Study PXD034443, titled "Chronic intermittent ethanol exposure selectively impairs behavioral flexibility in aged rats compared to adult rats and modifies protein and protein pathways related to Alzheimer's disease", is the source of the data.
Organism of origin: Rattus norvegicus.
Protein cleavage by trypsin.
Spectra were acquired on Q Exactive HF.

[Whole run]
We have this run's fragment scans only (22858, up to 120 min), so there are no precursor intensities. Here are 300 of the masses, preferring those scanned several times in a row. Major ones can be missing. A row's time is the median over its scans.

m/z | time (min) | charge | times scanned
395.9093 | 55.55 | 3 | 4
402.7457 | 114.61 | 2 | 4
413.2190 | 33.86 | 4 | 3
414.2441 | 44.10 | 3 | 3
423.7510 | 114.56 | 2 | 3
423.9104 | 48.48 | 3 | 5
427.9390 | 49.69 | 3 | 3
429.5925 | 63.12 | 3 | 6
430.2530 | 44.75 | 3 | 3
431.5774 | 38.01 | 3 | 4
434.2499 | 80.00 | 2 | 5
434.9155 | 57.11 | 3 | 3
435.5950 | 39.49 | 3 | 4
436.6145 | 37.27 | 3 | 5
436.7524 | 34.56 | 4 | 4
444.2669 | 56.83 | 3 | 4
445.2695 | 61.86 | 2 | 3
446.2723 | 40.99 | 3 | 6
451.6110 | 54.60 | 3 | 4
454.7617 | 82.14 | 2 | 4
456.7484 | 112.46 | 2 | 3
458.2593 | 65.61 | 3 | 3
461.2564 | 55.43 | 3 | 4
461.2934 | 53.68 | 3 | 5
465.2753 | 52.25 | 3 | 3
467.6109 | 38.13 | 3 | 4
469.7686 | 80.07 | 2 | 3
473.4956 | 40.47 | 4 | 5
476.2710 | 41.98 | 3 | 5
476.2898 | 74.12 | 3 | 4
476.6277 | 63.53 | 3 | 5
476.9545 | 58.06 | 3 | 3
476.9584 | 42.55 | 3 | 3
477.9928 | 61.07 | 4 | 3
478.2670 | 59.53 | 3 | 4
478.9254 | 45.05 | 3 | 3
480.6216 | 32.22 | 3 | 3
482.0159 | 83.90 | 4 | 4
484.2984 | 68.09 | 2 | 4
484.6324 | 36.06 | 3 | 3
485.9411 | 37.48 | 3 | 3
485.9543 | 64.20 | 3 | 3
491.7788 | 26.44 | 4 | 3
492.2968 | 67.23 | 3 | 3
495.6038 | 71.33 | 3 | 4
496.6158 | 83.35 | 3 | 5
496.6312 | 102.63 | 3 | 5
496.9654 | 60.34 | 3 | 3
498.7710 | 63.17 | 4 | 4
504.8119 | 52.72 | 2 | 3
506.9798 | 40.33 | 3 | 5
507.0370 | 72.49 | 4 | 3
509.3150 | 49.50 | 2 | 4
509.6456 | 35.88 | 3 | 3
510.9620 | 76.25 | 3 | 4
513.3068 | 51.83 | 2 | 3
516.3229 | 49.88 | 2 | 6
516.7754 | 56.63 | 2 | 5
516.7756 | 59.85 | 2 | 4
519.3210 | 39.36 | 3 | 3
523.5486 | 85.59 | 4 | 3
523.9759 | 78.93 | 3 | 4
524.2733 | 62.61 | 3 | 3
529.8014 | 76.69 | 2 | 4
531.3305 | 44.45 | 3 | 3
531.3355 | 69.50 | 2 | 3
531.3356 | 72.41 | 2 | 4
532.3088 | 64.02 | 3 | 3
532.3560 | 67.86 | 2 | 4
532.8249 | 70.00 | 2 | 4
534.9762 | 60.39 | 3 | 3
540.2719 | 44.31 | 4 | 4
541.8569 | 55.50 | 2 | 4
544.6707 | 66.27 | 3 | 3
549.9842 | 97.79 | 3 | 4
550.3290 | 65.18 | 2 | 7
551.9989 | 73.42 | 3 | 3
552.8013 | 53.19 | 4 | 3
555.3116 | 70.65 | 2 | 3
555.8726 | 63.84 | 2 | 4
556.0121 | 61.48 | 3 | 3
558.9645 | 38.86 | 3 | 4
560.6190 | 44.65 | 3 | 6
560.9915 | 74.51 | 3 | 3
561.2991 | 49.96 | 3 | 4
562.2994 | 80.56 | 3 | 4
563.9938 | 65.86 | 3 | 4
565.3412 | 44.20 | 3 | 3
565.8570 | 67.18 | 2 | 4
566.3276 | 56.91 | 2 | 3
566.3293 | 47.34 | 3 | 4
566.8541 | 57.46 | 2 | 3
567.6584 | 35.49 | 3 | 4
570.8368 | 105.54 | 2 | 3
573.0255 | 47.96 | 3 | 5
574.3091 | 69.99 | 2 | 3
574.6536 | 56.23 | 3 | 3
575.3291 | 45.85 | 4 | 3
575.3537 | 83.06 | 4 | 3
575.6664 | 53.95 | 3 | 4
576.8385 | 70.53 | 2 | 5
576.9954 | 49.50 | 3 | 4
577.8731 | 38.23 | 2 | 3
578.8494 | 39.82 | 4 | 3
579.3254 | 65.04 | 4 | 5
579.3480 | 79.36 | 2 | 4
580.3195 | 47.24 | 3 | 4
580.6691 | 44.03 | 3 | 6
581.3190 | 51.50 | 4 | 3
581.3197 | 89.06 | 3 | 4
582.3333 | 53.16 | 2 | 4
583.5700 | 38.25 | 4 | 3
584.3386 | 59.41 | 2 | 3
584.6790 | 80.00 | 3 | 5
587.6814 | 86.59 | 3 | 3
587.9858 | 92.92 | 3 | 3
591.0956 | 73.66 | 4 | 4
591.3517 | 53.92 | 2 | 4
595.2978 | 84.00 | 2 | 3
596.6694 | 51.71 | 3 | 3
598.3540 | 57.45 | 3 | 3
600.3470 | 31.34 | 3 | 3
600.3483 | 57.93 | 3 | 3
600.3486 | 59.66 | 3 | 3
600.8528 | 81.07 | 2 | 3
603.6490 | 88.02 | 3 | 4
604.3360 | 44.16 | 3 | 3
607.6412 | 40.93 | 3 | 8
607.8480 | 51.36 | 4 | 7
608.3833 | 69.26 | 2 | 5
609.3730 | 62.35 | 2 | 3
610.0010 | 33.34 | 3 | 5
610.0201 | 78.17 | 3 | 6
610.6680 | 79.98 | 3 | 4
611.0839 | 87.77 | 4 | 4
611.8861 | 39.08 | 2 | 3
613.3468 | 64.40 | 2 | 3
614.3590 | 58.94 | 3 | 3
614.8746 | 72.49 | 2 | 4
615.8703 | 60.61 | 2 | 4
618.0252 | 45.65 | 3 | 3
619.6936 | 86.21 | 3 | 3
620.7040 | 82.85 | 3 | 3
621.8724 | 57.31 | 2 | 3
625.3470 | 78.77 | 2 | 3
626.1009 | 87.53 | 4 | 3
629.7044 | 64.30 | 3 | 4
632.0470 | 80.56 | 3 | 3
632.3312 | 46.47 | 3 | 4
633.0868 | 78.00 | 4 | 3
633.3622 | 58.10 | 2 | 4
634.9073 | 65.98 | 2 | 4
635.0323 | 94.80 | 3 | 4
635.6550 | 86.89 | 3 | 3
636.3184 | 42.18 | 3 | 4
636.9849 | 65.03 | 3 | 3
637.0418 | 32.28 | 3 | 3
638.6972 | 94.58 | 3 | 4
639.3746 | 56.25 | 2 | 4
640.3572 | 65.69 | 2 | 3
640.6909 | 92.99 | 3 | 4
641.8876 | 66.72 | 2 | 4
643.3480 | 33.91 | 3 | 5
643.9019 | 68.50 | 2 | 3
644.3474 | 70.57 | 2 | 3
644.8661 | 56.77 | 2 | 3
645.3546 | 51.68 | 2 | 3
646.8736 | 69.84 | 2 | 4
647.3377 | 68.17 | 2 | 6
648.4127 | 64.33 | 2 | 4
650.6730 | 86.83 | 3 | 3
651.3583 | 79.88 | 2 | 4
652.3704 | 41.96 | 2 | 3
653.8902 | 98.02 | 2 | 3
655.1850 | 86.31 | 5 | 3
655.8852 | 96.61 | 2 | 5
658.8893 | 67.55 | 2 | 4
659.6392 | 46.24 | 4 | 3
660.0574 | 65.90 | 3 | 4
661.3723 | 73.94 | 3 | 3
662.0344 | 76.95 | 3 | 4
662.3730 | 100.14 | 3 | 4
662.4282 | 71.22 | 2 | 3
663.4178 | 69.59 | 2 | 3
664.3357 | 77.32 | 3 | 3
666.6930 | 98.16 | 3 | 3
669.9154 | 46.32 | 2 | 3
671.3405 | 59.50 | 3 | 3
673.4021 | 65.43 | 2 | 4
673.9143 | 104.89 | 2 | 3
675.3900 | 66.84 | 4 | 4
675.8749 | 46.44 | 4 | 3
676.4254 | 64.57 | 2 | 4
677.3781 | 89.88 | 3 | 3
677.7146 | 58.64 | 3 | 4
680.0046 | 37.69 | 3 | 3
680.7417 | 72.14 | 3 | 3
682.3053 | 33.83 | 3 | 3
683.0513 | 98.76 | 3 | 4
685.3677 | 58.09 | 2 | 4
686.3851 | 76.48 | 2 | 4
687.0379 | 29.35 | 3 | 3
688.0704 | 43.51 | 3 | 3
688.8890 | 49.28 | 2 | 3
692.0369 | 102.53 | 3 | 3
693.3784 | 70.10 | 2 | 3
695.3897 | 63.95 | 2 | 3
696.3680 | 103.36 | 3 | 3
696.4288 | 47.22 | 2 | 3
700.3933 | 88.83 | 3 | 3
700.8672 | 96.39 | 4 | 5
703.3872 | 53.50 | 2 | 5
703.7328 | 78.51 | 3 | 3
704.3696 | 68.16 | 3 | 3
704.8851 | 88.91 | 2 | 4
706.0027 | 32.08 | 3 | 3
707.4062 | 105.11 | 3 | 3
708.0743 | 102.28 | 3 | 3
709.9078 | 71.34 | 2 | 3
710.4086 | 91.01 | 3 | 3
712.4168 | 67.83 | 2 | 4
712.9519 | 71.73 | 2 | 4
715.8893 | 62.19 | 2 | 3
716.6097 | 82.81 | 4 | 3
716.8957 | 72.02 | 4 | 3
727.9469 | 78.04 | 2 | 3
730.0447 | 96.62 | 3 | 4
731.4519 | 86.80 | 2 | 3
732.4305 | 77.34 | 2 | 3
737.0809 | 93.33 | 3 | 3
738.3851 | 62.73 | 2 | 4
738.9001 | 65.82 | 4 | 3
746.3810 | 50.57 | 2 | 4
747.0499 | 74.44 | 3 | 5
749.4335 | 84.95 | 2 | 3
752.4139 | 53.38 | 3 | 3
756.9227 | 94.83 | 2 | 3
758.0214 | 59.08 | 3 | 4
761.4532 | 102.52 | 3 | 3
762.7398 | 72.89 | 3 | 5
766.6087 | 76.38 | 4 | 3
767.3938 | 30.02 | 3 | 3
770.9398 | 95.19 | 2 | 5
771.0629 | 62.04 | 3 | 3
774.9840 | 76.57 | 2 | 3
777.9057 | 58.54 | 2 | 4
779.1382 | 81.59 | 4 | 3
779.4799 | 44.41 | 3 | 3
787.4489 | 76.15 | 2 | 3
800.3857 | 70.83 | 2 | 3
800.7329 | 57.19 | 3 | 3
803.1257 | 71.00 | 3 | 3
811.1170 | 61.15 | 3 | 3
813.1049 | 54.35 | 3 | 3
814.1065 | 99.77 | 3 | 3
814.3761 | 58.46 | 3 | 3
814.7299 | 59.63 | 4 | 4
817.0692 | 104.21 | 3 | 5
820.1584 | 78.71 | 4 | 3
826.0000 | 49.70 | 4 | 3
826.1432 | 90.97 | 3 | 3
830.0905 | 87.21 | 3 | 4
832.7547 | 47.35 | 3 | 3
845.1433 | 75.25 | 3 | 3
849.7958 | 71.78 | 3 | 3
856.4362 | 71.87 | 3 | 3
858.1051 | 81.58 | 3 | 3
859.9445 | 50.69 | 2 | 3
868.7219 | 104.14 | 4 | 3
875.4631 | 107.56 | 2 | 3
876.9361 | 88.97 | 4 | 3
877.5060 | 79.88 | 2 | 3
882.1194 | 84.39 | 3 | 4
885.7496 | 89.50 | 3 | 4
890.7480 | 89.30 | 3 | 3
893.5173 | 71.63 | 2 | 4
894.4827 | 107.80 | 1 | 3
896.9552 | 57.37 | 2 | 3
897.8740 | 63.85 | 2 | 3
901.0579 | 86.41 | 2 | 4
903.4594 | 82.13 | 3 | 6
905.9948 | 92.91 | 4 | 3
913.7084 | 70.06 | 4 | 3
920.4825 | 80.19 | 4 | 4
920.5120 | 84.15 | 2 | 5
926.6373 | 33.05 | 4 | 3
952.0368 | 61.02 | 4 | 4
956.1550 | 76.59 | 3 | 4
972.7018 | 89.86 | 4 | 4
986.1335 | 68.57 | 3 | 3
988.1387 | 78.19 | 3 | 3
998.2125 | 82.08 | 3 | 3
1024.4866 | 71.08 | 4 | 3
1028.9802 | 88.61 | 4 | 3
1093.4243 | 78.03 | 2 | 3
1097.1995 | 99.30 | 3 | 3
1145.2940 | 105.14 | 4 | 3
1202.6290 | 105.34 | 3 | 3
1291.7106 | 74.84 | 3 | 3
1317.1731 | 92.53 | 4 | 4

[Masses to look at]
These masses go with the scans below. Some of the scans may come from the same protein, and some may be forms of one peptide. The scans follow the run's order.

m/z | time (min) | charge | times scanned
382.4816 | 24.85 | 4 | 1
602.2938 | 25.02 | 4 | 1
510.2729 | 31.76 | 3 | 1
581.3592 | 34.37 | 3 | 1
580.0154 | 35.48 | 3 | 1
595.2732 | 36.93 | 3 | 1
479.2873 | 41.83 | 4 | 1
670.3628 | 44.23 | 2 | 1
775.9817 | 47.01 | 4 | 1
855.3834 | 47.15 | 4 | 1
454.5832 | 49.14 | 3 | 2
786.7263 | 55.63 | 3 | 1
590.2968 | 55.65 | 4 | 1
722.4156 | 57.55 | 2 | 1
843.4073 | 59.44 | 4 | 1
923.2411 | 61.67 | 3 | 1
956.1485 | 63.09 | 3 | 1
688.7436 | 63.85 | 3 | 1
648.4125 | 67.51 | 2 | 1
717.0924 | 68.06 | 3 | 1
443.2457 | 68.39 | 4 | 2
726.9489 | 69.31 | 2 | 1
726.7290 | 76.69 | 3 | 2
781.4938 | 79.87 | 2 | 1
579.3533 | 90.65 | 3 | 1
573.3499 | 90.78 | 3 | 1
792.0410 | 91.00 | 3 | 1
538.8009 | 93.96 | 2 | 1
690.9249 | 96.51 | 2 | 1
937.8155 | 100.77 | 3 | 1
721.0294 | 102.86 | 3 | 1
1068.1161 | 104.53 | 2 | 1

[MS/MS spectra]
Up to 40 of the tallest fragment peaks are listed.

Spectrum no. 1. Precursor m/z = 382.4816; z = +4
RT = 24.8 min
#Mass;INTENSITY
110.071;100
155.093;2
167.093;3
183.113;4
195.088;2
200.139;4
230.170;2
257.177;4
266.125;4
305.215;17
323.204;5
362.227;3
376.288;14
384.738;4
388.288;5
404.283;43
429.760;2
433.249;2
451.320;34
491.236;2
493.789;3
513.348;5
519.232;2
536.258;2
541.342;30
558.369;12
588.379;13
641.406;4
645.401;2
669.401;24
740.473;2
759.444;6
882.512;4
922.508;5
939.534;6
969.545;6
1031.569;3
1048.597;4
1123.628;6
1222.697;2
Fragment assignments: 110.071 is immonium H; 167.093 is int(GH-CO); 195.088 is int(GH); 266.125 is int(HQ); 305.215 is intact tag; 323.204 is y(3)++; 376.288 is a(1); 384.738 is b(4)++; 404.283 is b(1); 429.760 is y(5)++; 433.249 is b(5)-NH3++; 451.320 is y(1); 493.789 is y(6)++; 513.348 is a(2); 541.342 is b(2); 588.379 is y(2); 641.406 is a(3); 645.401 is y(3); 669.401 is b(3); 759.444 is y(4); 882.512 is b(5); 922.508 is b(6)-NH3; 939.534 is b(6); 969.545 is y(6)-NH3; 1123.628 is y(7)
Rank 1: [+304.2071]-VHQVNGHK[+304.2071] [firm]
Source protein: Protein kinase C epsilon type (Prkce, P09216) (or a close relative)

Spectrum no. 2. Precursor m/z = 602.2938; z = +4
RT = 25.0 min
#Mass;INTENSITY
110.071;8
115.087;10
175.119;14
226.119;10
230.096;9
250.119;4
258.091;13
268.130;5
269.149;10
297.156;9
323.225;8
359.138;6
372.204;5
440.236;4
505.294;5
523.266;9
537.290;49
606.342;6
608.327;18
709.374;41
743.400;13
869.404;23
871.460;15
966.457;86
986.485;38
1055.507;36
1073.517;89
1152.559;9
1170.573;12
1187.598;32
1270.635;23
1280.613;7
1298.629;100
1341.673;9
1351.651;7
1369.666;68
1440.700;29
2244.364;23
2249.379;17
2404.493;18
Fragment assignments: 110.071 is immonium H; 175.119 is y(1); 226.119 is int(PQ); 230.096 is int(PC[+57.0215]-CO); 258.091 is int(PC[+57.0215]); 269.149 is y(5)++; 297.156 is int(PQA); 359.138 is int(PC[+57.0215]T); 372.204 is b(4)++; 440.236 is y(4); 505.294 is b(2); 537.290 is y(5); 606.342 is b(3); 608.327 is y(6); 709.374 is y(7); 743.400 is b(4); 869.404 is y(8); 871.460 is b(5); 966.457 is y(9); 986.485 is b(6); 1055.507 is b(7)-H2O; 1073.517 is b(7); 1152.559 is b(8)-H2O; 1170.573 is b(8); 1270.635 is a(9); 1280.613 is b(9)-H2O; 1298.629 is b(9); 1341.673 is a(10); 1351.651 is b(10)-H2O; 1369.666 is b(10); 1440.700 is b(11)
Rank 1: [+304.2071]-AETHQDSPQAAPC[+57.0215]TAPAGHR [firm]
Source protein: EF-hand domain family, member D1 (Efhd1, D4A9T5)

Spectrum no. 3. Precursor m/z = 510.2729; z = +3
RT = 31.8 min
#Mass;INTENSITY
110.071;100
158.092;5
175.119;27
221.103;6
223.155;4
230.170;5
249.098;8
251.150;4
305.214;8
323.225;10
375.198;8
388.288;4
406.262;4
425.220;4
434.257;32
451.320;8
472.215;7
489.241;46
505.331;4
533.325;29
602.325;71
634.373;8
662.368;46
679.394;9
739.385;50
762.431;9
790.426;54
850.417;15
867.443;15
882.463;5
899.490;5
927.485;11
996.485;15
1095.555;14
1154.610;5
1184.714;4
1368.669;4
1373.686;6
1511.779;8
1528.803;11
Fragment assignments: 110.071 is immonium H; 158.092 is y(1)-NH3; 175.119 is y(1); 223.155 is int(HL-CO); 251.150 is int(HL); 305.214 is intact tag; 375.198 is y(3); 406.262 is a(1); 425.220 is y(7)-H2O++; 434.257 is b(1); 472.215 is y(4)-NH3; 489.241 is y(4); 505.331 is a(2); 533.325 is b(2); 602.325 is y(5); 634.373 is a(3); 662.368 is b(3); 739.385 is y(6); 762.431 is a(4); 790.426 is b(4); 850.417 is y(7)-NH3; 867.443 is y(7); 899.490 is a(5); 927.485 is b(5); 996.485 is y(8); 1095.555 is y(9); 1154.610 is b(7); 1528.803 is prec
Rank 1: [+304.2071]-EVEQHLNAER [firm]
Source protein: Testis-specific gene 10 protein (Tsga10, Q9Z220)

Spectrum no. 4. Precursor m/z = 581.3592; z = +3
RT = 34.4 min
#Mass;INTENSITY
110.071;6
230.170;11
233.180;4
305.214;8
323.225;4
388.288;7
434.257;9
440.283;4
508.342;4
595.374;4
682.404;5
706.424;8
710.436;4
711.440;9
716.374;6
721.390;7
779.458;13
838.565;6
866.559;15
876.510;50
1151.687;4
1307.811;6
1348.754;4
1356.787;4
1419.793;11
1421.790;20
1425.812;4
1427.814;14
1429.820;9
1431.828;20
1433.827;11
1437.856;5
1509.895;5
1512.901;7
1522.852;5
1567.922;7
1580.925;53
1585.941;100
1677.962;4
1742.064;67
Fragment assignments: 305.214 is intact tag; 434.257 is b(1); 508.342 is y(2); 595.374 is y(3); 682.404 is y(4); 779.458 is y(5); 838.565 is a(2); 866.559 is b(2); 876.510 is y(6); 1742.064 is prec
Rank 1: [+304.2071]-EK[+304.2071]PPSSGK[+304.2071] [firm]
Source protein: Target of rapamycin complex 2 subunit MAPKAP1 (Mapkap1, Q6AYF1)

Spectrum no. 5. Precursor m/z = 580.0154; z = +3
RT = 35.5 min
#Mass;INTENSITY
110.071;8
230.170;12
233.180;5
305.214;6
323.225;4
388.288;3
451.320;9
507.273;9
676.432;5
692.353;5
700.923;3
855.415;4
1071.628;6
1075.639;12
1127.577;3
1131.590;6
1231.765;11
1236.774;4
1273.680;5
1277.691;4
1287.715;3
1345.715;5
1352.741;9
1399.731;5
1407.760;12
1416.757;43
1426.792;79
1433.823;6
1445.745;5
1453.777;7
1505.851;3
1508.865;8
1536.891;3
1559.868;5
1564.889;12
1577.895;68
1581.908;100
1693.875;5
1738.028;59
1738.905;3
Fragment assignments: 305.214 is intact tag; 451.320 is y(1); 507.273 is b(2); 692.353 is b(4); 855.415 is b(5); 1231.765 is y(5); 1287.715 is b(6); 1738.028 is prec
Rank 1: [+304.2071]-SDGQYK[+304.2071]K[+304.2071] [good]
Source protein: GDP-L-fucose synthase (Gfus, G3V762)

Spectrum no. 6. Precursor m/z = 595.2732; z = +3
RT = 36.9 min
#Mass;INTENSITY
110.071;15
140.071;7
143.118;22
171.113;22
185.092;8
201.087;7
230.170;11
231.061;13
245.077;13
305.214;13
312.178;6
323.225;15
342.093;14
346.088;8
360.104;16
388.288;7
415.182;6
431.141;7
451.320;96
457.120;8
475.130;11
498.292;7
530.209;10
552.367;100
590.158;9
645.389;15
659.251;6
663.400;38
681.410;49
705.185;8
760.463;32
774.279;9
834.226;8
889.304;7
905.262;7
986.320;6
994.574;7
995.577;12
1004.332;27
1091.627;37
Fragment assignments: 143.118 is a(2); 171.113 is b(2); 201.087 is int(AE); 231.061 is int(DD); 245.077 is int(ED); 305.214 is intact tag; 342.093 is int(EDD-H2O); 346.088 is int(DDD); 360.104 is int(EDD); 415.182 is b(4); 431.141 is int(AEDD); 451.320 is y(1); 475.130 is int(DDED); 530.209 is b(5); 552.367 is y(2); 659.251 is b(6); 663.400 is y(3)-H2O; 681.410 is y(3); 774.279 is b(7); 889.304 is b(8); 986.320 is b(9)-H2O; 1004.332 is b(9)
Rank 1: VAEDDEDDDVETK[+304.2071] [firm]
Source protein: Prothymosin alpha (Ptma, P06302)

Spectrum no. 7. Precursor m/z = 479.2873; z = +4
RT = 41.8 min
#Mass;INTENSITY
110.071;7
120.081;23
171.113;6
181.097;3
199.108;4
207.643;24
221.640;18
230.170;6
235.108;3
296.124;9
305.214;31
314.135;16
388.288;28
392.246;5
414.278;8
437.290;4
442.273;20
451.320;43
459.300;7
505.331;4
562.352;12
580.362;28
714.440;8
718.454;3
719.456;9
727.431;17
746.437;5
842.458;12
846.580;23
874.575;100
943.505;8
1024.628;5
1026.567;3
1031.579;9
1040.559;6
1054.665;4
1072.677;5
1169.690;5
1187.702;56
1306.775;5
Fragment assignments: 110.071 is immonium H; 120.081 is immonium F; 171.113 is int(PT-CO); 181.097 is int(PT-H2O); 199.108 is int(PT); 221.640 is b(1)++; 296.124 is int(PTD-H2O); 305.214 is intact tag; 314.135 is int(PTD); 414.278 is a(1); 442.273 is b(1); 451.320 is y(1); 562.352 is y(2)-H2O; 580.362 is y(2); 727.431 is y(3); 746.437 is int(K[+304.2071]PTD); 842.458 is y(4); 846.580 is a(2); 874.575 is b(2); 943.505 is y(5); 1040.559 is y(6); 1054.665 is b(4)-H2O; 1072.677 is b(4); 1169.690 is b(5)-H2O; 1187.702 is b(5)
Rank 1: [+304.2071]-HK[+304.2071]PTDFEK[+304.2071] [firm]
Source protein: Protein FAM162A (Fam162a, Q4QQV3)

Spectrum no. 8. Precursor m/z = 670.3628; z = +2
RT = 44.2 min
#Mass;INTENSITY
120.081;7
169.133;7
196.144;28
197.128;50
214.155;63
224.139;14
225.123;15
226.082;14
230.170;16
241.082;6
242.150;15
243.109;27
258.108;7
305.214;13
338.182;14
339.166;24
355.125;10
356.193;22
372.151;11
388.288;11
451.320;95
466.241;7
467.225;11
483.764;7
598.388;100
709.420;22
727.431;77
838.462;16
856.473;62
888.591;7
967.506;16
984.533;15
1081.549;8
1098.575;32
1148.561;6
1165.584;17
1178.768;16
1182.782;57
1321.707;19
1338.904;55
Fragment assignments: 120.081 is immonium F; 214.155 is a(2); 224.139 is b(2)-H2O; 225.123 is b(2)-NH3; 242.150 is b(2); 243.109 is int(NQ); 258.108 is int(QE); 305.214 is intact tag; 338.182 is b(3)-H2O; 339.166 is b(3)-NH3; 356.193 is b(3); 372.151 is int(NQE); 451.320 is y(1); 466.241 is b(4)-H2O; 467.225 is b(4)-NH3; 483.764 is y(5)-H2O++; 598.388 is y(2); 709.420 is y(3)-H2O; 727.431 is y(3); 838.462 is y(4)-H2O; 856.473 is y(4); 967.506 is y(5)-NH3; 984.533 is y(5); 1081.549 is y(6)-NH3; 1098.575 is y(6)
Rank 1: QINQEEFK[+304.2071] [firm]
Source protein: Protein kinase C epsilon type (Prkce, P09216)

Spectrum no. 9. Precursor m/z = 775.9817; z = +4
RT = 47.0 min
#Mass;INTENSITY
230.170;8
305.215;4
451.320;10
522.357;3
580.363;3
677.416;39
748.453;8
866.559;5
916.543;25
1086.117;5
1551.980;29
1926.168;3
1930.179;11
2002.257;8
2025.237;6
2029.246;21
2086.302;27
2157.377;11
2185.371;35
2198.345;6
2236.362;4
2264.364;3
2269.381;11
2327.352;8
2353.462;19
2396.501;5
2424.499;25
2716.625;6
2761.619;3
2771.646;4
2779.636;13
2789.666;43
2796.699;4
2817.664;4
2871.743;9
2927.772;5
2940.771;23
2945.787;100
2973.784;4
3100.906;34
Fragment assignments: 305.215 is intact tag; 451.320 is y(1); 580.363 is y(2); 677.416 is y(3); 748.453 is y(4); 866.559 is b(2); 916.543 is y(6); 2086.302 is b(7); 2157.377 is a(8); 2185.371 is b(8); 2353.462 is b(10); 2396.501 is a(11); 2424.499 is b(11); 3100.906 is prec
Rank 1: [+304.2071]-EK[+304.2071]PK[+304.2071]K[+304.2071]EEVPAAPEK[+304.2071] [firm]
Source protein: Neurofilament heavy polypeptide (Nefh, P16884)

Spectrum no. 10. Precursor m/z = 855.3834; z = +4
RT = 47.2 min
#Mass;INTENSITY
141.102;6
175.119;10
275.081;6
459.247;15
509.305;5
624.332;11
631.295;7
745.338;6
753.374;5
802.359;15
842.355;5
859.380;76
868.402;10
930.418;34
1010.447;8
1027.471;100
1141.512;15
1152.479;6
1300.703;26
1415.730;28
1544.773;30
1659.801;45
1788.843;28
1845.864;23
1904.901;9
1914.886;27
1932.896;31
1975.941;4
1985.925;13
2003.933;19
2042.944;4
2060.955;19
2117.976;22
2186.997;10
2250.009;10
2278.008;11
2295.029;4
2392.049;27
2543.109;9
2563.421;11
Fragment assignments: 175.119 is y(1); 275.081 is int(C[+57.0215]N); 459.247 is y(3); 509.305 is b(2); 624.332 is b(3); 631.295 is y(5); 745.338 is y(6); 753.374 is b(4); 802.359 is y(7); 842.355 is y(8)-NH3; 859.380 is y(8); 868.402 is b(5); 930.418 is y(9); 1010.447 is y(10)-NH3; 1027.471 is y(10); 1141.512 is y(11); 1300.703 is b(6); 1415.730 is b(7); 1544.773 is b(8); 1659.801 is b(9); 1788.843 is b(10); 1845.864 is b(11); 1904.901 is a(12); 1914.886 is b(12)-H2O; 1932.896 is b(12); 1975.941 is a(13); 1985.925 is b(13)-H2O; 2003.933 is b(13); 2042.944 is b(14)-H2O; 2060.955 is b(14); 2117.976 is b(15); 2250.009 is a(16); 2278.008 is b(16); 2392.049 is b(17); 2543.109 is b(19)-NH3
Rank 1: [+304.2071]-GFDEDK[+304.2071]DEDEGSAGGC[+57.0215]NPAGGNGDFHR [firm]
Source protein: ubiquitinyl hydrolase 1 (Usp35, F1M8S4)

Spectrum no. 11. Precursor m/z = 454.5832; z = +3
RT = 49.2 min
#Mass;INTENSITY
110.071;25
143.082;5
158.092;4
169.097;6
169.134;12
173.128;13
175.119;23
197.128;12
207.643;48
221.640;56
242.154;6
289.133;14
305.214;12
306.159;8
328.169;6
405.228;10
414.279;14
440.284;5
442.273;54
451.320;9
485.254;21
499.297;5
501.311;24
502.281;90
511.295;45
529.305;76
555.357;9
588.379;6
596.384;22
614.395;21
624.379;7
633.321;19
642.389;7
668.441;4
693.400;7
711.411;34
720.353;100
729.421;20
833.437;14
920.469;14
Fragment assignments: 110.071 is immonium H; 158.092 is y(1)-NH3; 169.134 is int(PV-CO); 175.119 is y(1); 197.128 is int(PV); 221.640 is b(1)++; 289.133 is y(2)-NH3; 305.214 is intact tag; 306.159 is y(2); 328.169 is int(MPV); 405.228 is y(3); 414.279 is a(1); 442.273 is b(1); 485.254 is y(4)-NH3; 501.311 is a(2); 502.281 is y(4); 511.295 is b(2)-H2O; 529.305 is b(2); 614.395 is a(3); 624.379 is b(3)-H2O; 633.321 is y(5); 642.389 is b(3); 711.411 is b(4)-H2O; 720.353 is y(6); 729.421 is b(4); 833.437 is y(7); 920.469 is y(8)
Rank 1: [+304.2071]-HSISMPVMR [firm]
Source protein: Tumor protein D54 (Tpd52l2, Q6PCT3)

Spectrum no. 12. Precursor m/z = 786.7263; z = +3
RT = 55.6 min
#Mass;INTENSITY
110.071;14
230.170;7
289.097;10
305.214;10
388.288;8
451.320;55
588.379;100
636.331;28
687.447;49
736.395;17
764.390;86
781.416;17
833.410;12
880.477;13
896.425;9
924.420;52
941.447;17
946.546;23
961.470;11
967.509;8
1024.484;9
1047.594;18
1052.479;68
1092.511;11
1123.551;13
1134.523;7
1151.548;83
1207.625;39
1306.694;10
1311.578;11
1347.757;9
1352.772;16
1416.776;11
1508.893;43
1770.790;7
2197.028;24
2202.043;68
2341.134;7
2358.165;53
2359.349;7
Fragment assignments: no assignments
Rank 1: unidentified

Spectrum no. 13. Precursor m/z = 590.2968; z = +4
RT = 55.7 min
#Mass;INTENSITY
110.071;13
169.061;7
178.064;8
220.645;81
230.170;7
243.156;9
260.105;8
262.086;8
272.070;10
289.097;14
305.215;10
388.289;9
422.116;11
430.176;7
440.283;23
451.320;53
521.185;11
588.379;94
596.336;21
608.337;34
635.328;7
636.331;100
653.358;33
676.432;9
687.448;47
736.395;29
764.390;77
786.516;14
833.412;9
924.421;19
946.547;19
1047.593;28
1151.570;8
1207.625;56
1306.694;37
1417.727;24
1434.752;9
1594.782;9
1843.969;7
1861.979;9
Fragment assignments: 110.071 is immonium H; 260.105 is int(VC[+57.0215]); 262.086 is int(C[+57.0215]T); 272.070 is int(Q[-17.0265]C[+57.0215]); 289.097 is int(C[+57.0215]Q); 305.215 is intact tag; 422.116 is int(C[+57.0215]TC[+57.0215]); 451.320 is y(1); 521.185 is int(VC[+57.0215]TC[+57.0215]); 588.379 is y(2); 636.331 is b(3)-NH3; 653.358 is b(3); 687.448 is y(3); 736.395 is a(4); 764.390 is b(4); 786.516 is y(4); 924.421 is b(5); 946.547 is y(5); 1047.593 is y(6); 1207.625 is y(7); 1306.694 is y(8); 1417.727 is y(9)-NH3; 1434.752 is y(9); 1594.782 is y(10)
Rank 1: [+304.2071]-QGYQ[-17.0265]C[+57.0215]QVC[+57.0215]TC[+57.0215]VVHK[+304.2071] [tentative]; or [+304.2071]-Q[-17.0265]GYQC[+57.0215]QVC[+57.0215]TC[+57.0215]VVHK[+304.2071] [speculative]
Too few site-determining ions to place the modification firmly.
Source protein: Protein kinase C epsilon type (Prkce, P09216) (or a close relative), if the peptide is right

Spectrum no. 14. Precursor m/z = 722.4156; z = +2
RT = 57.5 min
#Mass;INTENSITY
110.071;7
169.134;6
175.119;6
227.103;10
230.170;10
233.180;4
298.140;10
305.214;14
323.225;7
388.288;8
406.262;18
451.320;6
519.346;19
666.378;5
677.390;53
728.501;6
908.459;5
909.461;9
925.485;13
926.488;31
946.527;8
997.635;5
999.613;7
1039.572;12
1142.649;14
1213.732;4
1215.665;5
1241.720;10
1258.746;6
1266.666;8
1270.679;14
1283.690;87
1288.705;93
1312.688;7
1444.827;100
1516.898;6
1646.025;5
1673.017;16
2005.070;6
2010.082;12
Fragment assignments: 175.119 is y(1); 305.214 is intact tag; 406.262 is b(1); 519.346 is b(2); 908.459 is y(9)-NH3; 925.485 is y(9)
Rank 1: [+304.2071]-TLPPLNGGQSR [good]
Source protein: Adenylate kinase 5 (Ak5, A0A8I6GL77)

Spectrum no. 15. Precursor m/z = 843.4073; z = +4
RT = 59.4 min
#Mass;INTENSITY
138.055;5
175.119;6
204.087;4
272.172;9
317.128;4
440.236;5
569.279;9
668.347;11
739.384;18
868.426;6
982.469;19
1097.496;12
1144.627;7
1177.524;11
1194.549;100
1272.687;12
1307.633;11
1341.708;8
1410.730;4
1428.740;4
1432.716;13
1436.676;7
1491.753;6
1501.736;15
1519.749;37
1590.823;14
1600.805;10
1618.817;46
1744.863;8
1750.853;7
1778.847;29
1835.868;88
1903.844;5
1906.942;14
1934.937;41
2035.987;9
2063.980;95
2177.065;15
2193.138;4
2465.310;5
Fragment assignments: 175.119 is y(1); 317.128 is int(VC[+57.0215]G); 440.236 is y(3); 569.279 is y(4); 668.347 is y(5); 739.384 is y(6); 868.426 is y(7); 982.469 is y(8); 1097.496 is y(9); 1144.627 is b(8); 1177.524 is y(10)-NH3; 1194.549 is y(10); 1272.687 is b(9); 1307.633 is y(11); 1432.716 is b(10); 1436.676 is y(12); 1491.753 is a(11); 1501.736 is b(11)-H2O; 1519.749 is b(11); 1590.823 is a(12); 1600.805 is b(12)-H2O; 1618.817 is b(12); 1750.853 is a(13); 1778.847 is b(13); 1835.868 is b(14); 1906.942 is a(15); 1934.937 is b(15); 2035.987 is a(16); 2063.980 is b(16); 2177.065 is b(17)
Rank 1: [+304.2071]-AESRPLGEQC[+57.0215]SVC[+57.0215]GVELPDNEAVEQHR [firm]
Source protein: Promyelocytic leukemia zinc finger protein (Zbtb16, F7EQW2)

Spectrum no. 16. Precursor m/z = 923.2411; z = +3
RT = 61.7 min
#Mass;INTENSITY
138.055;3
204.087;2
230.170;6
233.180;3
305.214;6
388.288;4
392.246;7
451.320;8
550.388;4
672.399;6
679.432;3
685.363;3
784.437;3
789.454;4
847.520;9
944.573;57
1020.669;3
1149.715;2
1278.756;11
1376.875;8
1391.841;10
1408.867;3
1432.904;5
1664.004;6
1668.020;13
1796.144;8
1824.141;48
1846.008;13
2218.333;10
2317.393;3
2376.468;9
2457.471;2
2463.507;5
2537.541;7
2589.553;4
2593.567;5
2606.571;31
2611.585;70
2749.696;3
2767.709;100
Fragment assignments: 305.214 is intact tag; 392.246 is b(1); 451.320 is y(1); 550.388 is y(2); 679.432 is y(3); 847.520 is y(5); 944.573 is y(6); 1020.669 is b(4); 1149.715 is b(5); 1278.756 is b(6); 1376.875 is y(7); 1391.841 is b(7); 1796.144 is a(8); 1824.141 is b(8); 2218.333 is b(12); 2317.393 is b(13); 2376.468 is y(13); 2767.709 is prec
Rank 1: [+304.2071]-SPVK[+304.2071]EEIK[+304.2071]PPAEVK[+304.2071] [firm]
Source protein: Neurofilament heavy polypeptide (Nefh, P16884)

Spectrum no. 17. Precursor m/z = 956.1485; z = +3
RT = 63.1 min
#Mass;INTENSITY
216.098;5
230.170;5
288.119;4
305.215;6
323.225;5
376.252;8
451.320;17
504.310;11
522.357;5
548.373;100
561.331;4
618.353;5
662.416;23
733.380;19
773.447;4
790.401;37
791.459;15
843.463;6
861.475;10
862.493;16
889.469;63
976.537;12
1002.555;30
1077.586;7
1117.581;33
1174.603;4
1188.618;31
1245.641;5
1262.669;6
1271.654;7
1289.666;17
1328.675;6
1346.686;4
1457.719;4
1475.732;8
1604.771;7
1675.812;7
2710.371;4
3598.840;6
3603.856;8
Fragment assignments: 216.098 is int(NT); 288.119 is int(DAT); 305.215 is intact tag; 376.252 is b(1); 451.320 is y(1); 504.310 is b(2); 548.373 is y(2); 561.331 is b(3); 618.353 is b(4); 662.416 is y(3); 733.380 is b(5); 773.447 is y(4)-H2O; 790.401 is b(6); 791.459 is y(4); 861.475 is a(7); 862.493 is y(5); 889.469 is b(7); 976.537 is y(6); 1002.555 is b(8); 1077.586 is y(7); 1117.581 is b(9); 1174.603 is y(8)-NH3; 1188.618 is b(10); 1245.641 is y(9)-NH3; 1262.669 is y(9); 1271.654 is b(11)-H2O; 1289.666 is b(11); 1328.675 is b(12)-H2O; 1346.686 is b(12); 1457.719 is b(13)-H2O; 1475.732 is b(13); 1604.771 is b(14); 1675.812 is b(15)
Rank 1: [+304.2071]-AQGGDGVLDATGEEANTNAENPK[+304.2071] [firm]
Source protein: RNA helicase (Dhx57, A0A0G2JZH9)

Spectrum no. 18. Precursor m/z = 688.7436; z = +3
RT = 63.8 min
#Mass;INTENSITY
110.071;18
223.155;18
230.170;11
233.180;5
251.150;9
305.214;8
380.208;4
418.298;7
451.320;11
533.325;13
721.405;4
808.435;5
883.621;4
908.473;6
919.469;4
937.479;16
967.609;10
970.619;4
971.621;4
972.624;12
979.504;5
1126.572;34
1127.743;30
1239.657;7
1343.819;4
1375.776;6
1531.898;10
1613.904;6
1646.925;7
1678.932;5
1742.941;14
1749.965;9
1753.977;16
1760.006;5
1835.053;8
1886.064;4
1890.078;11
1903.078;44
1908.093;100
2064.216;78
Fragment assignments: 305.214 is intact tag; 418.298 is b(1); 451.320 is y(1); 533.325 is b(2); 721.405 is b(4); 808.435 is b(5); 883.621 is y(2); 919.469 is b(6)-H2O; 937.479 is b(6); 1127.743 is y(4); 1343.819 is y(6); 1531.898 is y(8); 1613.904 is b(9); 1646.925 is y(9); 2064.216 is prec
Rank 1: [+304.2071]-LDSTSEPFK[+304.2071]K[+304.2071] [firm]
Source protein: TSC22 domain family protein 1 (Tsc22d1, P62501)

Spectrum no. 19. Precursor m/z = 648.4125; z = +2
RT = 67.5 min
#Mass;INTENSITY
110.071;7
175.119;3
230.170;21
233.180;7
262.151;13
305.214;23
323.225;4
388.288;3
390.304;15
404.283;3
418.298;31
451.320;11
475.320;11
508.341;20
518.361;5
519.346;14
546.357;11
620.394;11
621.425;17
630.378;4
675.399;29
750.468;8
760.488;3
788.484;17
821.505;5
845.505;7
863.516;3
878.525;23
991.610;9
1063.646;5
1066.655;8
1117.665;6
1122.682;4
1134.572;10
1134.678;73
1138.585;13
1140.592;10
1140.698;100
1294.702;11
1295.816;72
Fragment assignments: 305.214 is intact tag; 390.304 is a(1); 418.298 is b(1); 451.320 is y(1); 475.320 is b(2); 508.341 is y(2); 518.361 is a(3); 546.357 is b(3); 621.425 is y(3); 675.399 is b(4); 750.468 is y(4); 760.488 is a(5); 788.484 is b(5); 821.505 is y(5); 845.505 is b(6); 878.525 is y(6); 1295.816 is prec
Rank 1: [+304.2071]-LGAELGK[+304.2071] [firm]
Source protein: Phosphoribosyl pyrophosphate synthase-associated protein 1 (Prpsap1, Q63468)

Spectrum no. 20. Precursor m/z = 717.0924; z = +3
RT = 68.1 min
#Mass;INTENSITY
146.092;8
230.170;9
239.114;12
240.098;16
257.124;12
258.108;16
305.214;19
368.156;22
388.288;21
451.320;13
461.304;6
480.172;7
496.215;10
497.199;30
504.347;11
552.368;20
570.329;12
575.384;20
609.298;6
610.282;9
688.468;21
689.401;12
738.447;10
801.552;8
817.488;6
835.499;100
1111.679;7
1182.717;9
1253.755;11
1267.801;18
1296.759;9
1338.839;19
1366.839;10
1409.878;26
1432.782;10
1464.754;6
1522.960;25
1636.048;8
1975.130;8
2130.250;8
Fragment assignments: 239.114 is b(2)-H2O; 240.098 is b(2)-NH3; 257.124 is b(2); 258.108 is int(QE); 305.214 is intact tag; 368.156 is b(3)-NH3; 451.320 is y(1); 496.215 is b(4)-H2O; 497.199 is b(4)-NH3; 504.347 is int(AK[+304.2071]); 552.368 is y(2); 575.384 is int(AAK[+304.2071]); 609.298 is b(5)-H2O; 610.282 is b(5)-NH3; 688.468 is int(LAAK[+304.2071]); 738.447 is y(3); 817.488 is y(4)-H2O; 835.499 is y(4); 1267.801 is y(5); 1296.759 is b(9)-H2O; 1338.839 is y(6); 1409.878 is y(7); 1522.960 is y(8); 1636.048 is y(9)
Rank 1: QQQEILAAK[+304.2071]PWTK[+304.2071] [firm]
Source protein: COP9 signalosome complex subunit 5 (Cops5, F7EUU4)

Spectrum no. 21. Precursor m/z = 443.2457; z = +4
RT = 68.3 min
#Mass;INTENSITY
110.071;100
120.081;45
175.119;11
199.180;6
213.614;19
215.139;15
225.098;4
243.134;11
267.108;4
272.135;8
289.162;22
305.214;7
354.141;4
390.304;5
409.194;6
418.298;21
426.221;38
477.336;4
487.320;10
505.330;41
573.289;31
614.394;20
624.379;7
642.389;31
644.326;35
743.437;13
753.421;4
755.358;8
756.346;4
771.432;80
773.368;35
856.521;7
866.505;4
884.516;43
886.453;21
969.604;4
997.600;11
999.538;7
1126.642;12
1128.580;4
Fragment assignments: 110.071 is immonium H; 120.081 is immonium F; 175.119 is y(1); 213.614 is y(3)++; 215.139 is int(EL-CO); 225.098 is int(SH); 243.134 is int(EL); 267.108 is int(HE); 272.135 is y(2)-NH3; 289.162 is y(2); 305.214 is intact tag; 354.141 is int(SHE); 390.304 is a(1); 409.194 is y(3)-NH3; 418.298 is b(1); 426.221 is y(3); 477.336 is a(2); 487.320 is b(2)-H2O; 505.330 is b(2); 573.289 is y(4); 614.394 is a(3); 624.379 is b(3)-H2O; 642.389 is b(3); 644.326 is y(5); 743.437 is a(4); 753.421 is b(4)-H2O; 755.358 is y(6)-H2O; 756.346 is y(6)-NH3; 771.432 is b(4); 773.368 is y(6); 856.521 is a(5); 866.505 is b(5)-H2O; 884.516 is b(5); 886.453 is y(7); 969.604 is a(6); 997.600 is b(6); 999.538 is y(8); 1126.642 is b(7); 1128.580 is y(9)
Rank 1: [+304.2071]-LSHELLEAFHNR [firm]
Source protein: Small ribosomal subunit protein uS7m (Mrps7, Q5I0K8)

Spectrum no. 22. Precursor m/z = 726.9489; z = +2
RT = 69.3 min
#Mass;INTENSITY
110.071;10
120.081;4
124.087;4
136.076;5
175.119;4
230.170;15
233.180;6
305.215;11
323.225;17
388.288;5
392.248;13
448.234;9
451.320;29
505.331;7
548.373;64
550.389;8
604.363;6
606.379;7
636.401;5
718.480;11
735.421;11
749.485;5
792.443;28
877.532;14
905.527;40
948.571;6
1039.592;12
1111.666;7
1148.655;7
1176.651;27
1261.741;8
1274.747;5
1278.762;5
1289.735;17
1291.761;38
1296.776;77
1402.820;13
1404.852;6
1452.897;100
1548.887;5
Fragment assignments: 305.215 is intact tag; 392.248 is b(1); 451.320 is y(1); 505.331 is b(2); 548.373 is y(2); 606.379 is b(3); 718.480 is y(4); 735.421 is b(4); 792.443 is b(5); 877.532 is a(6); 905.527 is b(6); 948.571 is y(6); 1452.897 is prec
Rank 1: [+304.2071]-SLTEGLPK[+304.2071] [firm]
Source protein: Neurofilament heavy polypeptide (Nefh, P16884)

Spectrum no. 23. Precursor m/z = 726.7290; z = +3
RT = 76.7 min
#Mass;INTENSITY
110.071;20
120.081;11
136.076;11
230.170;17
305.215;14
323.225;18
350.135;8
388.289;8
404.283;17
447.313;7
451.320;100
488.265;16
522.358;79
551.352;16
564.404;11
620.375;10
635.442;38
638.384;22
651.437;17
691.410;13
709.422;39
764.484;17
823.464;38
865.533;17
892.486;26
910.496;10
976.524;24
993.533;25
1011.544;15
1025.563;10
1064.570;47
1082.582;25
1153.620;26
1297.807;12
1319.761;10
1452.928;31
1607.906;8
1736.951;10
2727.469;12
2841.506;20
Fragment assignments: 120.081 is immonium F; 305.215 is intact tag; 404.283 is b(1); 451.320 is y(1); 522.358 is y(2); 551.352 is b(2); 620.375 is b(3)-H2O; 635.442 is y(3); 638.384 is b(3); 691.410 is b(4)-H2O; 709.422 is b(4); 764.484 is y(4); 823.464 is b(5); 865.533 is y(5); 892.486 is b(6)-H2O; 910.496 is b(6); 993.533 is b(7)-H2O; 1011.544 is b(7); 1025.563 is y(6); 1064.570 is b(8)-H2O; 1082.582 is b(8); 1153.620 is b(9)
Rank 1: [+304.2071]-VFSANSTAAC[+57.0215]TELAK[+304.2071] [firm]
Source protein: Phosphoribosyl pyrophosphate synthase-associated protein 1 (Prpsap1, Q63468)

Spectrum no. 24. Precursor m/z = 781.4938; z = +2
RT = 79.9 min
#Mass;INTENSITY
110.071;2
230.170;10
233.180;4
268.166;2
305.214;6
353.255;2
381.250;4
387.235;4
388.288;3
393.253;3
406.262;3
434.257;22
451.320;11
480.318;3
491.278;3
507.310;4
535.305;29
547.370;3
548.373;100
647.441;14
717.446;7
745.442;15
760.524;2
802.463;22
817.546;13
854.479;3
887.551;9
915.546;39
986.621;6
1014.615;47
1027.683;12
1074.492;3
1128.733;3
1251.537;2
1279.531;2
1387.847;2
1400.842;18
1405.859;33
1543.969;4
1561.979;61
Fragment assignments: 268.166 is int(PIG); 305.214 is intact tag; 381.250 is int(PIGL); 406.262 is a(1); 434.257 is b(1); 451.320 is y(1); 480.318 is int(PIGLV); 507.310 is a(2); 535.305 is b(2); 548.373 is y(2); 647.441 is y(3); 717.446 is a(4); 745.442 is b(4); 760.524 is y(4); 802.463 is b(5); 817.546 is y(5); 887.551 is a(6); 915.546 is b(6); 986.621 is a(7); 1014.615 is b(7); 1027.683 is y(7); 1128.733 is y(8); 1561.979 is prec
Rank 1: [+304.2071]-ETPIGLVPK[+304.2071] [firm]
Source protein: Phosphoenolpyruvate carboxykinase [GTP], mitochondrial (Pck2, F1LQJ7)

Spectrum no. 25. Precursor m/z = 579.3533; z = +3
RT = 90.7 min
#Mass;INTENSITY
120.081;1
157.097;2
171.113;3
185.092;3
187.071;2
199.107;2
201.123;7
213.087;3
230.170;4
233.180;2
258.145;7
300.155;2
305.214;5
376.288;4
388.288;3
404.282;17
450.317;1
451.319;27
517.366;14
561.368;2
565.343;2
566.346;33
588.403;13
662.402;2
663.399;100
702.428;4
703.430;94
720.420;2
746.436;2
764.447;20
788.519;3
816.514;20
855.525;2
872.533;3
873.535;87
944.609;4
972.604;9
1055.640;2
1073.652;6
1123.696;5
Fragment assignments: 157.097 is int(GV); 171.113 is int(LG); 185.092 is int(PD-CO); 187.071 is int(AD); 199.107 is int(TP); 201.123 is int(VT); 213.087 is int(PD); 258.145 is int(GVT); 300.155 is int(LAD); 305.214 is intact tag; 376.288 is a(1); 404.282 is b(1); 451.319 is y(1); 517.366 is b(2); 566.346 is y(2); 588.403 is b(3); 663.399 is y(3); 703.430 is b(4); 746.436 is y(4)-H2O; 764.447 is y(4); 788.519 is a(5); 816.514 is b(5); 855.525 is b(6)-H2O; 873.535 is b(6); 944.609 is a(7); 972.604 is b(7); 1055.640 is b(8)-H2O; 1073.652 is b(8)
Rank 1: [+304.2071]-VLADLGVTPDK[+304.2071] [firm]
Source protein: Protein kinase C epsilon type (Prkce, P09216)

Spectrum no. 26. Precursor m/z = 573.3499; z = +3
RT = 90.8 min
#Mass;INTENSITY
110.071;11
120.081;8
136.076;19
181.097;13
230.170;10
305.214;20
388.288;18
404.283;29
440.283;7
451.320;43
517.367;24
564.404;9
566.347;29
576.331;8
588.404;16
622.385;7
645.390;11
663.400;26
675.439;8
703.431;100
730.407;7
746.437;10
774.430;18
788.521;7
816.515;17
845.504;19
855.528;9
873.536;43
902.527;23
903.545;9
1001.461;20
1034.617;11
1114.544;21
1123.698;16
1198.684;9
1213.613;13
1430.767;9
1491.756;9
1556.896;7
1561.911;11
Relative to scan 25, the neutral mass is about 18.01 Da lighter. Recurring here: that scan's b(2), b(3), b(4), b(5), b(6), y(1), y(2) and y(3). Shifted by that mass: that scan's y(4) to 746.437.
Fragment assignments: 181.097 is int(T[-18.0106]P); 305.214 is intact tag; 404.283 is b(1); 451.320 is y(1); 517.367 is b(2); 566.347 is y(2); 588.404 is b(3); 645.390 is y(3)-H2O; 663.400 is y(3); 675.439 is a(4); 703.431 is b(4); 746.437 is y(4); 788.521 is a(5); 816.515 is b(5); 845.504 is y(5); 855.528 is b(6)-H2O; 873.536 is b(6); 902.527 is y(6)
Rank 1: [+304.2071]-VLADLGVT[-18.0106]PDK[+304.2071] [good]
Source protein: Protein kinase C epsilon type (Prkce, P09216)

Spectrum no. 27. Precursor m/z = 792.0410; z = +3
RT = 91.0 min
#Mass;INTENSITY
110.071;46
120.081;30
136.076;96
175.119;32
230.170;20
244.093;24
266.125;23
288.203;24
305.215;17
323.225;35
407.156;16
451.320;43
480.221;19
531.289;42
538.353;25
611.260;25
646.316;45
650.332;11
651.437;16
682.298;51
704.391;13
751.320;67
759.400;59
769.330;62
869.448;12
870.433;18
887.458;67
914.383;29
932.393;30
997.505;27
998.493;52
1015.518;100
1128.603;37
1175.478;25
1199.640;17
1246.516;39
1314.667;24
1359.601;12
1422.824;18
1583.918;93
Fragment assignments: 110.071 is immonium H; 136.076 is immonium Y; 175.119 is y(1); 244.093 is int(QD); 266.125 is b(2); 288.203 is y(2); 407.156 is int(YQD); 480.221 is b(4); 531.289 is y(4); 611.260 is b(5); 646.316 is y(5); 682.298 is b(6); 751.320 is b(7)-H2O; 759.400 is y(6); 769.330 is b(7); 869.448 is y(7)-H2O; 870.433 is y(7)-NH3; 887.458 is y(7); 914.383 is b(8)-H2O; 932.393 is b(8); 997.505 is y(8)-H2O; 998.493 is y(8)-NH3; 1015.518 is y(8); 1128.603 is y(9); 1175.478 is b(10); 1199.640 is y(10); 1246.516 is b(11); 1314.667 is y(11); 1359.601 is b(12)
Rank 1: HQVDMASYQDAIQQLDNELR [firm]
Source protein: Neurofilament heavy polypeptide (Nefh, P16884)

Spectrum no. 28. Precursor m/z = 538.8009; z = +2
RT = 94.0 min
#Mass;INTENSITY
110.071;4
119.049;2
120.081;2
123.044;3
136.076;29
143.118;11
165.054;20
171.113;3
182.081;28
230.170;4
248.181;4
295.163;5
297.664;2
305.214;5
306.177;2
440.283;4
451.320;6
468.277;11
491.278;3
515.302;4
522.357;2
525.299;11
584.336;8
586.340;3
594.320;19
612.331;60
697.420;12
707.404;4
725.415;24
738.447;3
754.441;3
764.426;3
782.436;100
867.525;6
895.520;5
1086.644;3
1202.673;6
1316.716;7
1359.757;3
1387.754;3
Fragment assignments: 136.076 is immonium Y; 143.118 is int(LG-CO); 171.113 is int(LG); 182.081 is y(1); 295.163 is y(2); 305.214 is intact tag; 440.283 is a(1); 468.277 is b(1); 525.299 is b(2); 584.336 is a(3); 594.320 is b(3)-H2O; 612.331 is b(3); 697.420 is a(4); 707.404 is b(4)-H2O; 725.415 is b(4); 754.441 is a(5); 764.426 is b(5)-H2O; 782.436 is b(5); 867.525 is a(6); 895.520 is b(6)
Rank 1: [+304.2071]-YGSLGLY [firm]
Source protein: DnaJ homolog subfamily C member 5 (Dnajc5, P60905) (or a close relative)

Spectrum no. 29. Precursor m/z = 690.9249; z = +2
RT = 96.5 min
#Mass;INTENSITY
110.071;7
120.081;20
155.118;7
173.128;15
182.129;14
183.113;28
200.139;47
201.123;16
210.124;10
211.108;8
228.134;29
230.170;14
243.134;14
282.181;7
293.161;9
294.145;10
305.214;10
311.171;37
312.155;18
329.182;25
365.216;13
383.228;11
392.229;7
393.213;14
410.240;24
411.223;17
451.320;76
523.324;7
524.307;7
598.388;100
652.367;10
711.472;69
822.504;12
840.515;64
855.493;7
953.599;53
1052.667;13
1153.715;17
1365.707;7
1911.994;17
Fragment assignments: 120.081 is immonium F; 173.128 is int(VT-CO); 183.113 is int(VT-H2O); 200.139 is a(2); 201.123 is int(VT); 210.124 is b(2)-H2O; 211.108 is b(2)-NH3; 228.134 is b(2); 243.134 is int(LE); 305.214 is intact tag; 311.171 is b(3)-H2O; 312.155 is b(3)-NH3; 329.182 is b(3); 410.240 is b(4)-H2O; 411.223 is b(4)-NH3; 451.320 is y(1); 523.324 is b(5)-H2O; 524.307 is b(5)-NH3; 598.388 is y(2); 652.367 is b(6)-H2O; 711.472 is y(3); 822.504 is y(4)-H2O; 840.515 is y(4); 953.599 is y(5); 1052.667 is y(6); 1153.715 is y(7)
Rank 1: QVTVLELFK[+304.2071] [firm]
Source protein: Solute carrier family 2, facilitated glucose transporter member 3 (Slc2a3, Q07647)

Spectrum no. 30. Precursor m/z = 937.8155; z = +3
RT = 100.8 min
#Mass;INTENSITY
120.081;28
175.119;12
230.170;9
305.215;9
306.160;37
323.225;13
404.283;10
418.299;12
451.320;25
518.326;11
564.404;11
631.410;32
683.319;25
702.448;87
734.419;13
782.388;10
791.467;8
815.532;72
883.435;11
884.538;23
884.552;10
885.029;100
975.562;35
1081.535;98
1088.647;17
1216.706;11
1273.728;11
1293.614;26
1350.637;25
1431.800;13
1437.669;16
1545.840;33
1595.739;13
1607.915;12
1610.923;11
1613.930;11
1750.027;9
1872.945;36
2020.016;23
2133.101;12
Fragment assignments: 175.119 is y(1); 305.215 is intact tag; 306.160 is y(2); 404.283 is b(1); 518.326 is b(2); 631.410 is b(3); 683.319 is y(5); 702.448 is b(4); 782.388 is y(6); 815.532 is b(5); 883.435 is y(7); 975.562 is b(6); 1081.535 is y(9); 1088.647 is b(7); 1216.706 is b(8); 1273.728 is b(9); 1293.614 is y(11); 1350.637 is y(12); 1437.669 is y(13); 1595.739 is y(15)
Rank 1: [+304.2071]-VNLAIC[+57.0215]LQGTSGPDPTTVYVDMR [firm]
Source protein: Disco-interacting protein 2 homolog C (Dip2c, D3ZZB0)

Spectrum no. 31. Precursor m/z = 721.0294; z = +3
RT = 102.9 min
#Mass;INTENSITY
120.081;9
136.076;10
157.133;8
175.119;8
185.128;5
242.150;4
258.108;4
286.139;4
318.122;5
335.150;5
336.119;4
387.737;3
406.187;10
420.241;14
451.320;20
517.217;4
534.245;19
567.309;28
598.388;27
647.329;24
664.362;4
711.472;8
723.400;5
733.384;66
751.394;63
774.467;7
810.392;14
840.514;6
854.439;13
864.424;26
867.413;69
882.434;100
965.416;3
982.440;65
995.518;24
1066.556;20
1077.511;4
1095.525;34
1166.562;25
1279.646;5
Fragment assignments: 120.081 is immonium F; 136.076 is immonium Y; 157.133 is int(LA-CO); 175.119 is y(1); 185.128 is int(LA); 242.150 is int(IQ); 286.139 is int(LDG); 318.122 is y(2)-NH3; 335.150 is y(2); 336.119 is int(DGY); 406.187 is y(3); 420.241 is b(1); 517.217 is y(4)-NH3; 534.245 is y(4); 567.309 is b(2); 647.329 is y(5); 664.362 is b(3); 723.400 is a(4); 733.384 is b(4)-H2O; 751.394 is b(4); 810.392 is y(6); 854.439 is a(5); 864.424 is b(5)-H2O; 867.413 is y(7); 882.434 is b(5); 965.416 is y(8)-NH3; 982.440 is y(8); 995.518 is b(6); 1066.556 is b(7); 1077.511 is y(9)-H2O; 1095.525 is y(9); 1166.562 is y(10); 1279.646 is y(11)
Rank 1: [+304.2071]-DFPSMLALDGYIQAC[+57.0215]R [firm]
Source protein: Claudin 10 (Predicted), isoform CRA_a (Cldn10, A6HUG9)

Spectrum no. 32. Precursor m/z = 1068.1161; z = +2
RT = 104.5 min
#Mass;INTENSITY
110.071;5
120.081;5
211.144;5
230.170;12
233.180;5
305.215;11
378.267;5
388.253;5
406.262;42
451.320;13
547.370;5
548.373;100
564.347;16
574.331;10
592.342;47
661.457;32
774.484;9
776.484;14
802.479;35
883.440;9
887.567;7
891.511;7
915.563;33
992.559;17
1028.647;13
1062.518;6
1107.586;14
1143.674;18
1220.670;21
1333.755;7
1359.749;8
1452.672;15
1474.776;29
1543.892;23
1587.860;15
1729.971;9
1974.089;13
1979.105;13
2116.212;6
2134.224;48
Fragment assignments: 211.144 is int(PL); 305.215 is intact tag; 378.267 is a(1); 406.262 is b(1); 451.320 is y(1); 548.373 is y(2); 564.347 is a(2); 574.331 is b(2)-H2O; 592.342 is b(2); 661.457 is y(3); 774.484 is a(4); 776.484 is y(4); 802.479 is b(4); 887.567 is a(5); 891.511 is y(5); 915.563 is b(5); 992.559 is y(6); 1028.647 is b(6); 1107.586 is y(7); 1143.674 is b(7); 1220.670 is y(8); 1333.755 is y(9); 1359.749 is b(9); 1474.776 is b(10); 1543.892 is y(11); 1587.860 is b(11); 1729.971 is y(12)
Rank 1: [+304.2071]-TWPLILDTDDLPK[+304.2071] [firm]
Source protein: Disco-interacting protein 2 homolog C (Dip2c, D3ZZB0)

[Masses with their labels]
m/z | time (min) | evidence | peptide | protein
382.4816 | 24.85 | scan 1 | [+304.2071]-VHQVNGHK[+304.2071] | Prkce (or a close relative)
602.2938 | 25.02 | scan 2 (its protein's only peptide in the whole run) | [+304.2071]-AETHQDSPQAAPC[+57.0215]TAPAGHR | Efhd1 (rests on one peptide)
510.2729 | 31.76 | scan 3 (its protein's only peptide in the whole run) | [+304.2071]-EVEQHLNAER | Tsga10 (rests on one peptide)
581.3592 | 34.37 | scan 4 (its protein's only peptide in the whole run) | [+304.2071]-EK[+304.2071]PPSSGK[+304.2071] | Mapkap1 (rests on one peptide)
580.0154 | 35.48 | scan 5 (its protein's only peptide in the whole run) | [+304.2071]-SDGQYK[+304.2071]K[+304.2071] | Gfus (rests on one peptide)
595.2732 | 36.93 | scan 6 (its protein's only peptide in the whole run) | VAEDDEDDDVETK[+304.2071] | Ptma (rests on one peptide)
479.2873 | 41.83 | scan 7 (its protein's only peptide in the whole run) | [+304.2071]-HK[+304.2071]PTDFEK[+304.2071] | Fam162a (rests on one peptide)
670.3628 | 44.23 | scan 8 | QINQEEFK[+304.2071] | Prkce
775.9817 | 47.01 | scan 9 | [+304.2071]-EK[+304.2071]PK[+304.2071]K[+304.2071]EEVPAAPEK[+304.2071] | Nefh
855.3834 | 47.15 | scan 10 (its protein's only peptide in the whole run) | [+304.2071]-GFDEDK[+304.2071]DEDEGSAGGC[+57.0215]NPAGGNGDFHR | Usp35 (rests on one peptide)
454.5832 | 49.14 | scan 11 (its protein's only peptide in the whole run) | [+304.2071]-HSISMPVMR | Tpd52l2 (rests on one peptide)
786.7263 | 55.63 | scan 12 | not assigned | -
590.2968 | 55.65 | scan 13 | [+304.2071]-QGYQ[-17.0265]C[+57.0215]QVC[+57.0215]TC[+57.0215]VVHK[+304.2071] (uncertain) | Prkce (or a close relative), if the peptide is right
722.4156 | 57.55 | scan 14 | [+304.2071]-TLPPLNGGQSR | Ak5
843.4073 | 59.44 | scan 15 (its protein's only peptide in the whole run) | [+304.2071]-AESRPLGEQC[+57.0215]SVC[+57.0215]GVELPDNEAVEQHR | Zbtb16 (rests on one peptide)
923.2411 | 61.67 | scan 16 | [+304.2071]-SPVK[+304.2071]EEIK[+304.2071]PPAEVK[+304.2071] | Nefh
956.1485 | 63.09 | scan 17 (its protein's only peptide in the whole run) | [+304.2071]-AQGGDGVLDATGEEANTNAENPK[+304.2071] | Dhx57 (rests on one peptide)
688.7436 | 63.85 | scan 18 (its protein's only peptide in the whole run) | [+304.2071]-LDSTSEPFK[+304.2071]K[+304.2071] | Tsc22d1 (rests on one peptide)
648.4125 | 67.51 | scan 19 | [+304.2071]-LGAELGK[+304.2071] | Prpsap1
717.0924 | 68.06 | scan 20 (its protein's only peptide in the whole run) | QQQEILAAK[+304.2071]PWTK[+304.2071] | Cops5 (rests on one peptide)
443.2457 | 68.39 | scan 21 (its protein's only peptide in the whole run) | [+304.2071]-LSHELLEAFHNR | Mrps7 (rests on one peptide)
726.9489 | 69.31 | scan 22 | [+304.2071]-SLTEGLPK[+304.2071] | Nefh
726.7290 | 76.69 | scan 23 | [+304.2071]-VFSANSTAAC[+57.0215]TELAK[+304.2071] | Prpsap1
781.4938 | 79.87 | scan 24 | [+304.2071]-ETPIGLVPK[+304.2071] | Pck2
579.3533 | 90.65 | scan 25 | [+304.2071]-VLADLGVTPDK[+304.2071] | Prkce
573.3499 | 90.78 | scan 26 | [+304.2071]-VLADLGVT[-18.0106]PDK[+304.2071] | Prkce
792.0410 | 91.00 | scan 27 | HQVDMASYQDAIQQLDNELR | Nefh
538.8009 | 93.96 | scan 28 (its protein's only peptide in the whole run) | [+304.2071]-YGSLGLY | Dnajc5 (or a close relative) (rests on one peptide)
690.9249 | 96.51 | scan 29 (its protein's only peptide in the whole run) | QVTVLELFK[+304.2071] | Slc2a3 (rests on one peptide)
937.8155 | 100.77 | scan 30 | [+304.2071]-VNLAIC[+57.0215]LQGTSGPDPTTVYVDMR | Dip2c
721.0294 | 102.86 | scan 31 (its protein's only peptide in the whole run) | [+304.2071]-DFPSMLALDGYIQAC[+57.0215]R | Cldn10 (rests on one peptide)
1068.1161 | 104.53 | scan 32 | [+304.2071]-TWPLILDTDDLPK[+304.2071] | Dip2c

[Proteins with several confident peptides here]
- Scans 1, 8, 25 and 26: 3 peptides of Protein kinase C epsilon type (Prkce, P09216). These scans cover residues 164-171, 302-312 and 719-726 of its 737 residues. 1 of the peptides could also come from a close relative. Scan 13 may belong here too.
- Scans 9, 16, 22 and 27: 4 peptides of Neurofilament heavy polypeptide (Nefh, P16884). These scans cover residues 349-368, 417-424, 788-801 and 989-1002 of its 1072 residues.
- Scans 19 and 23: 2 peptides of Phosphoribosyl pyrophosphate synthase-associated protein 1 (Prpsap1, Q63468). These scans cover residues 10-24 and 30-36 of its 356 residues.
- Scans 30 and 32: 2 peptides of Disco-interacting protein 2 homolog C (Dip2c, D3ZZB0). These scans cover residues 1167-1179 and 1361-1383 of its 1616 residues.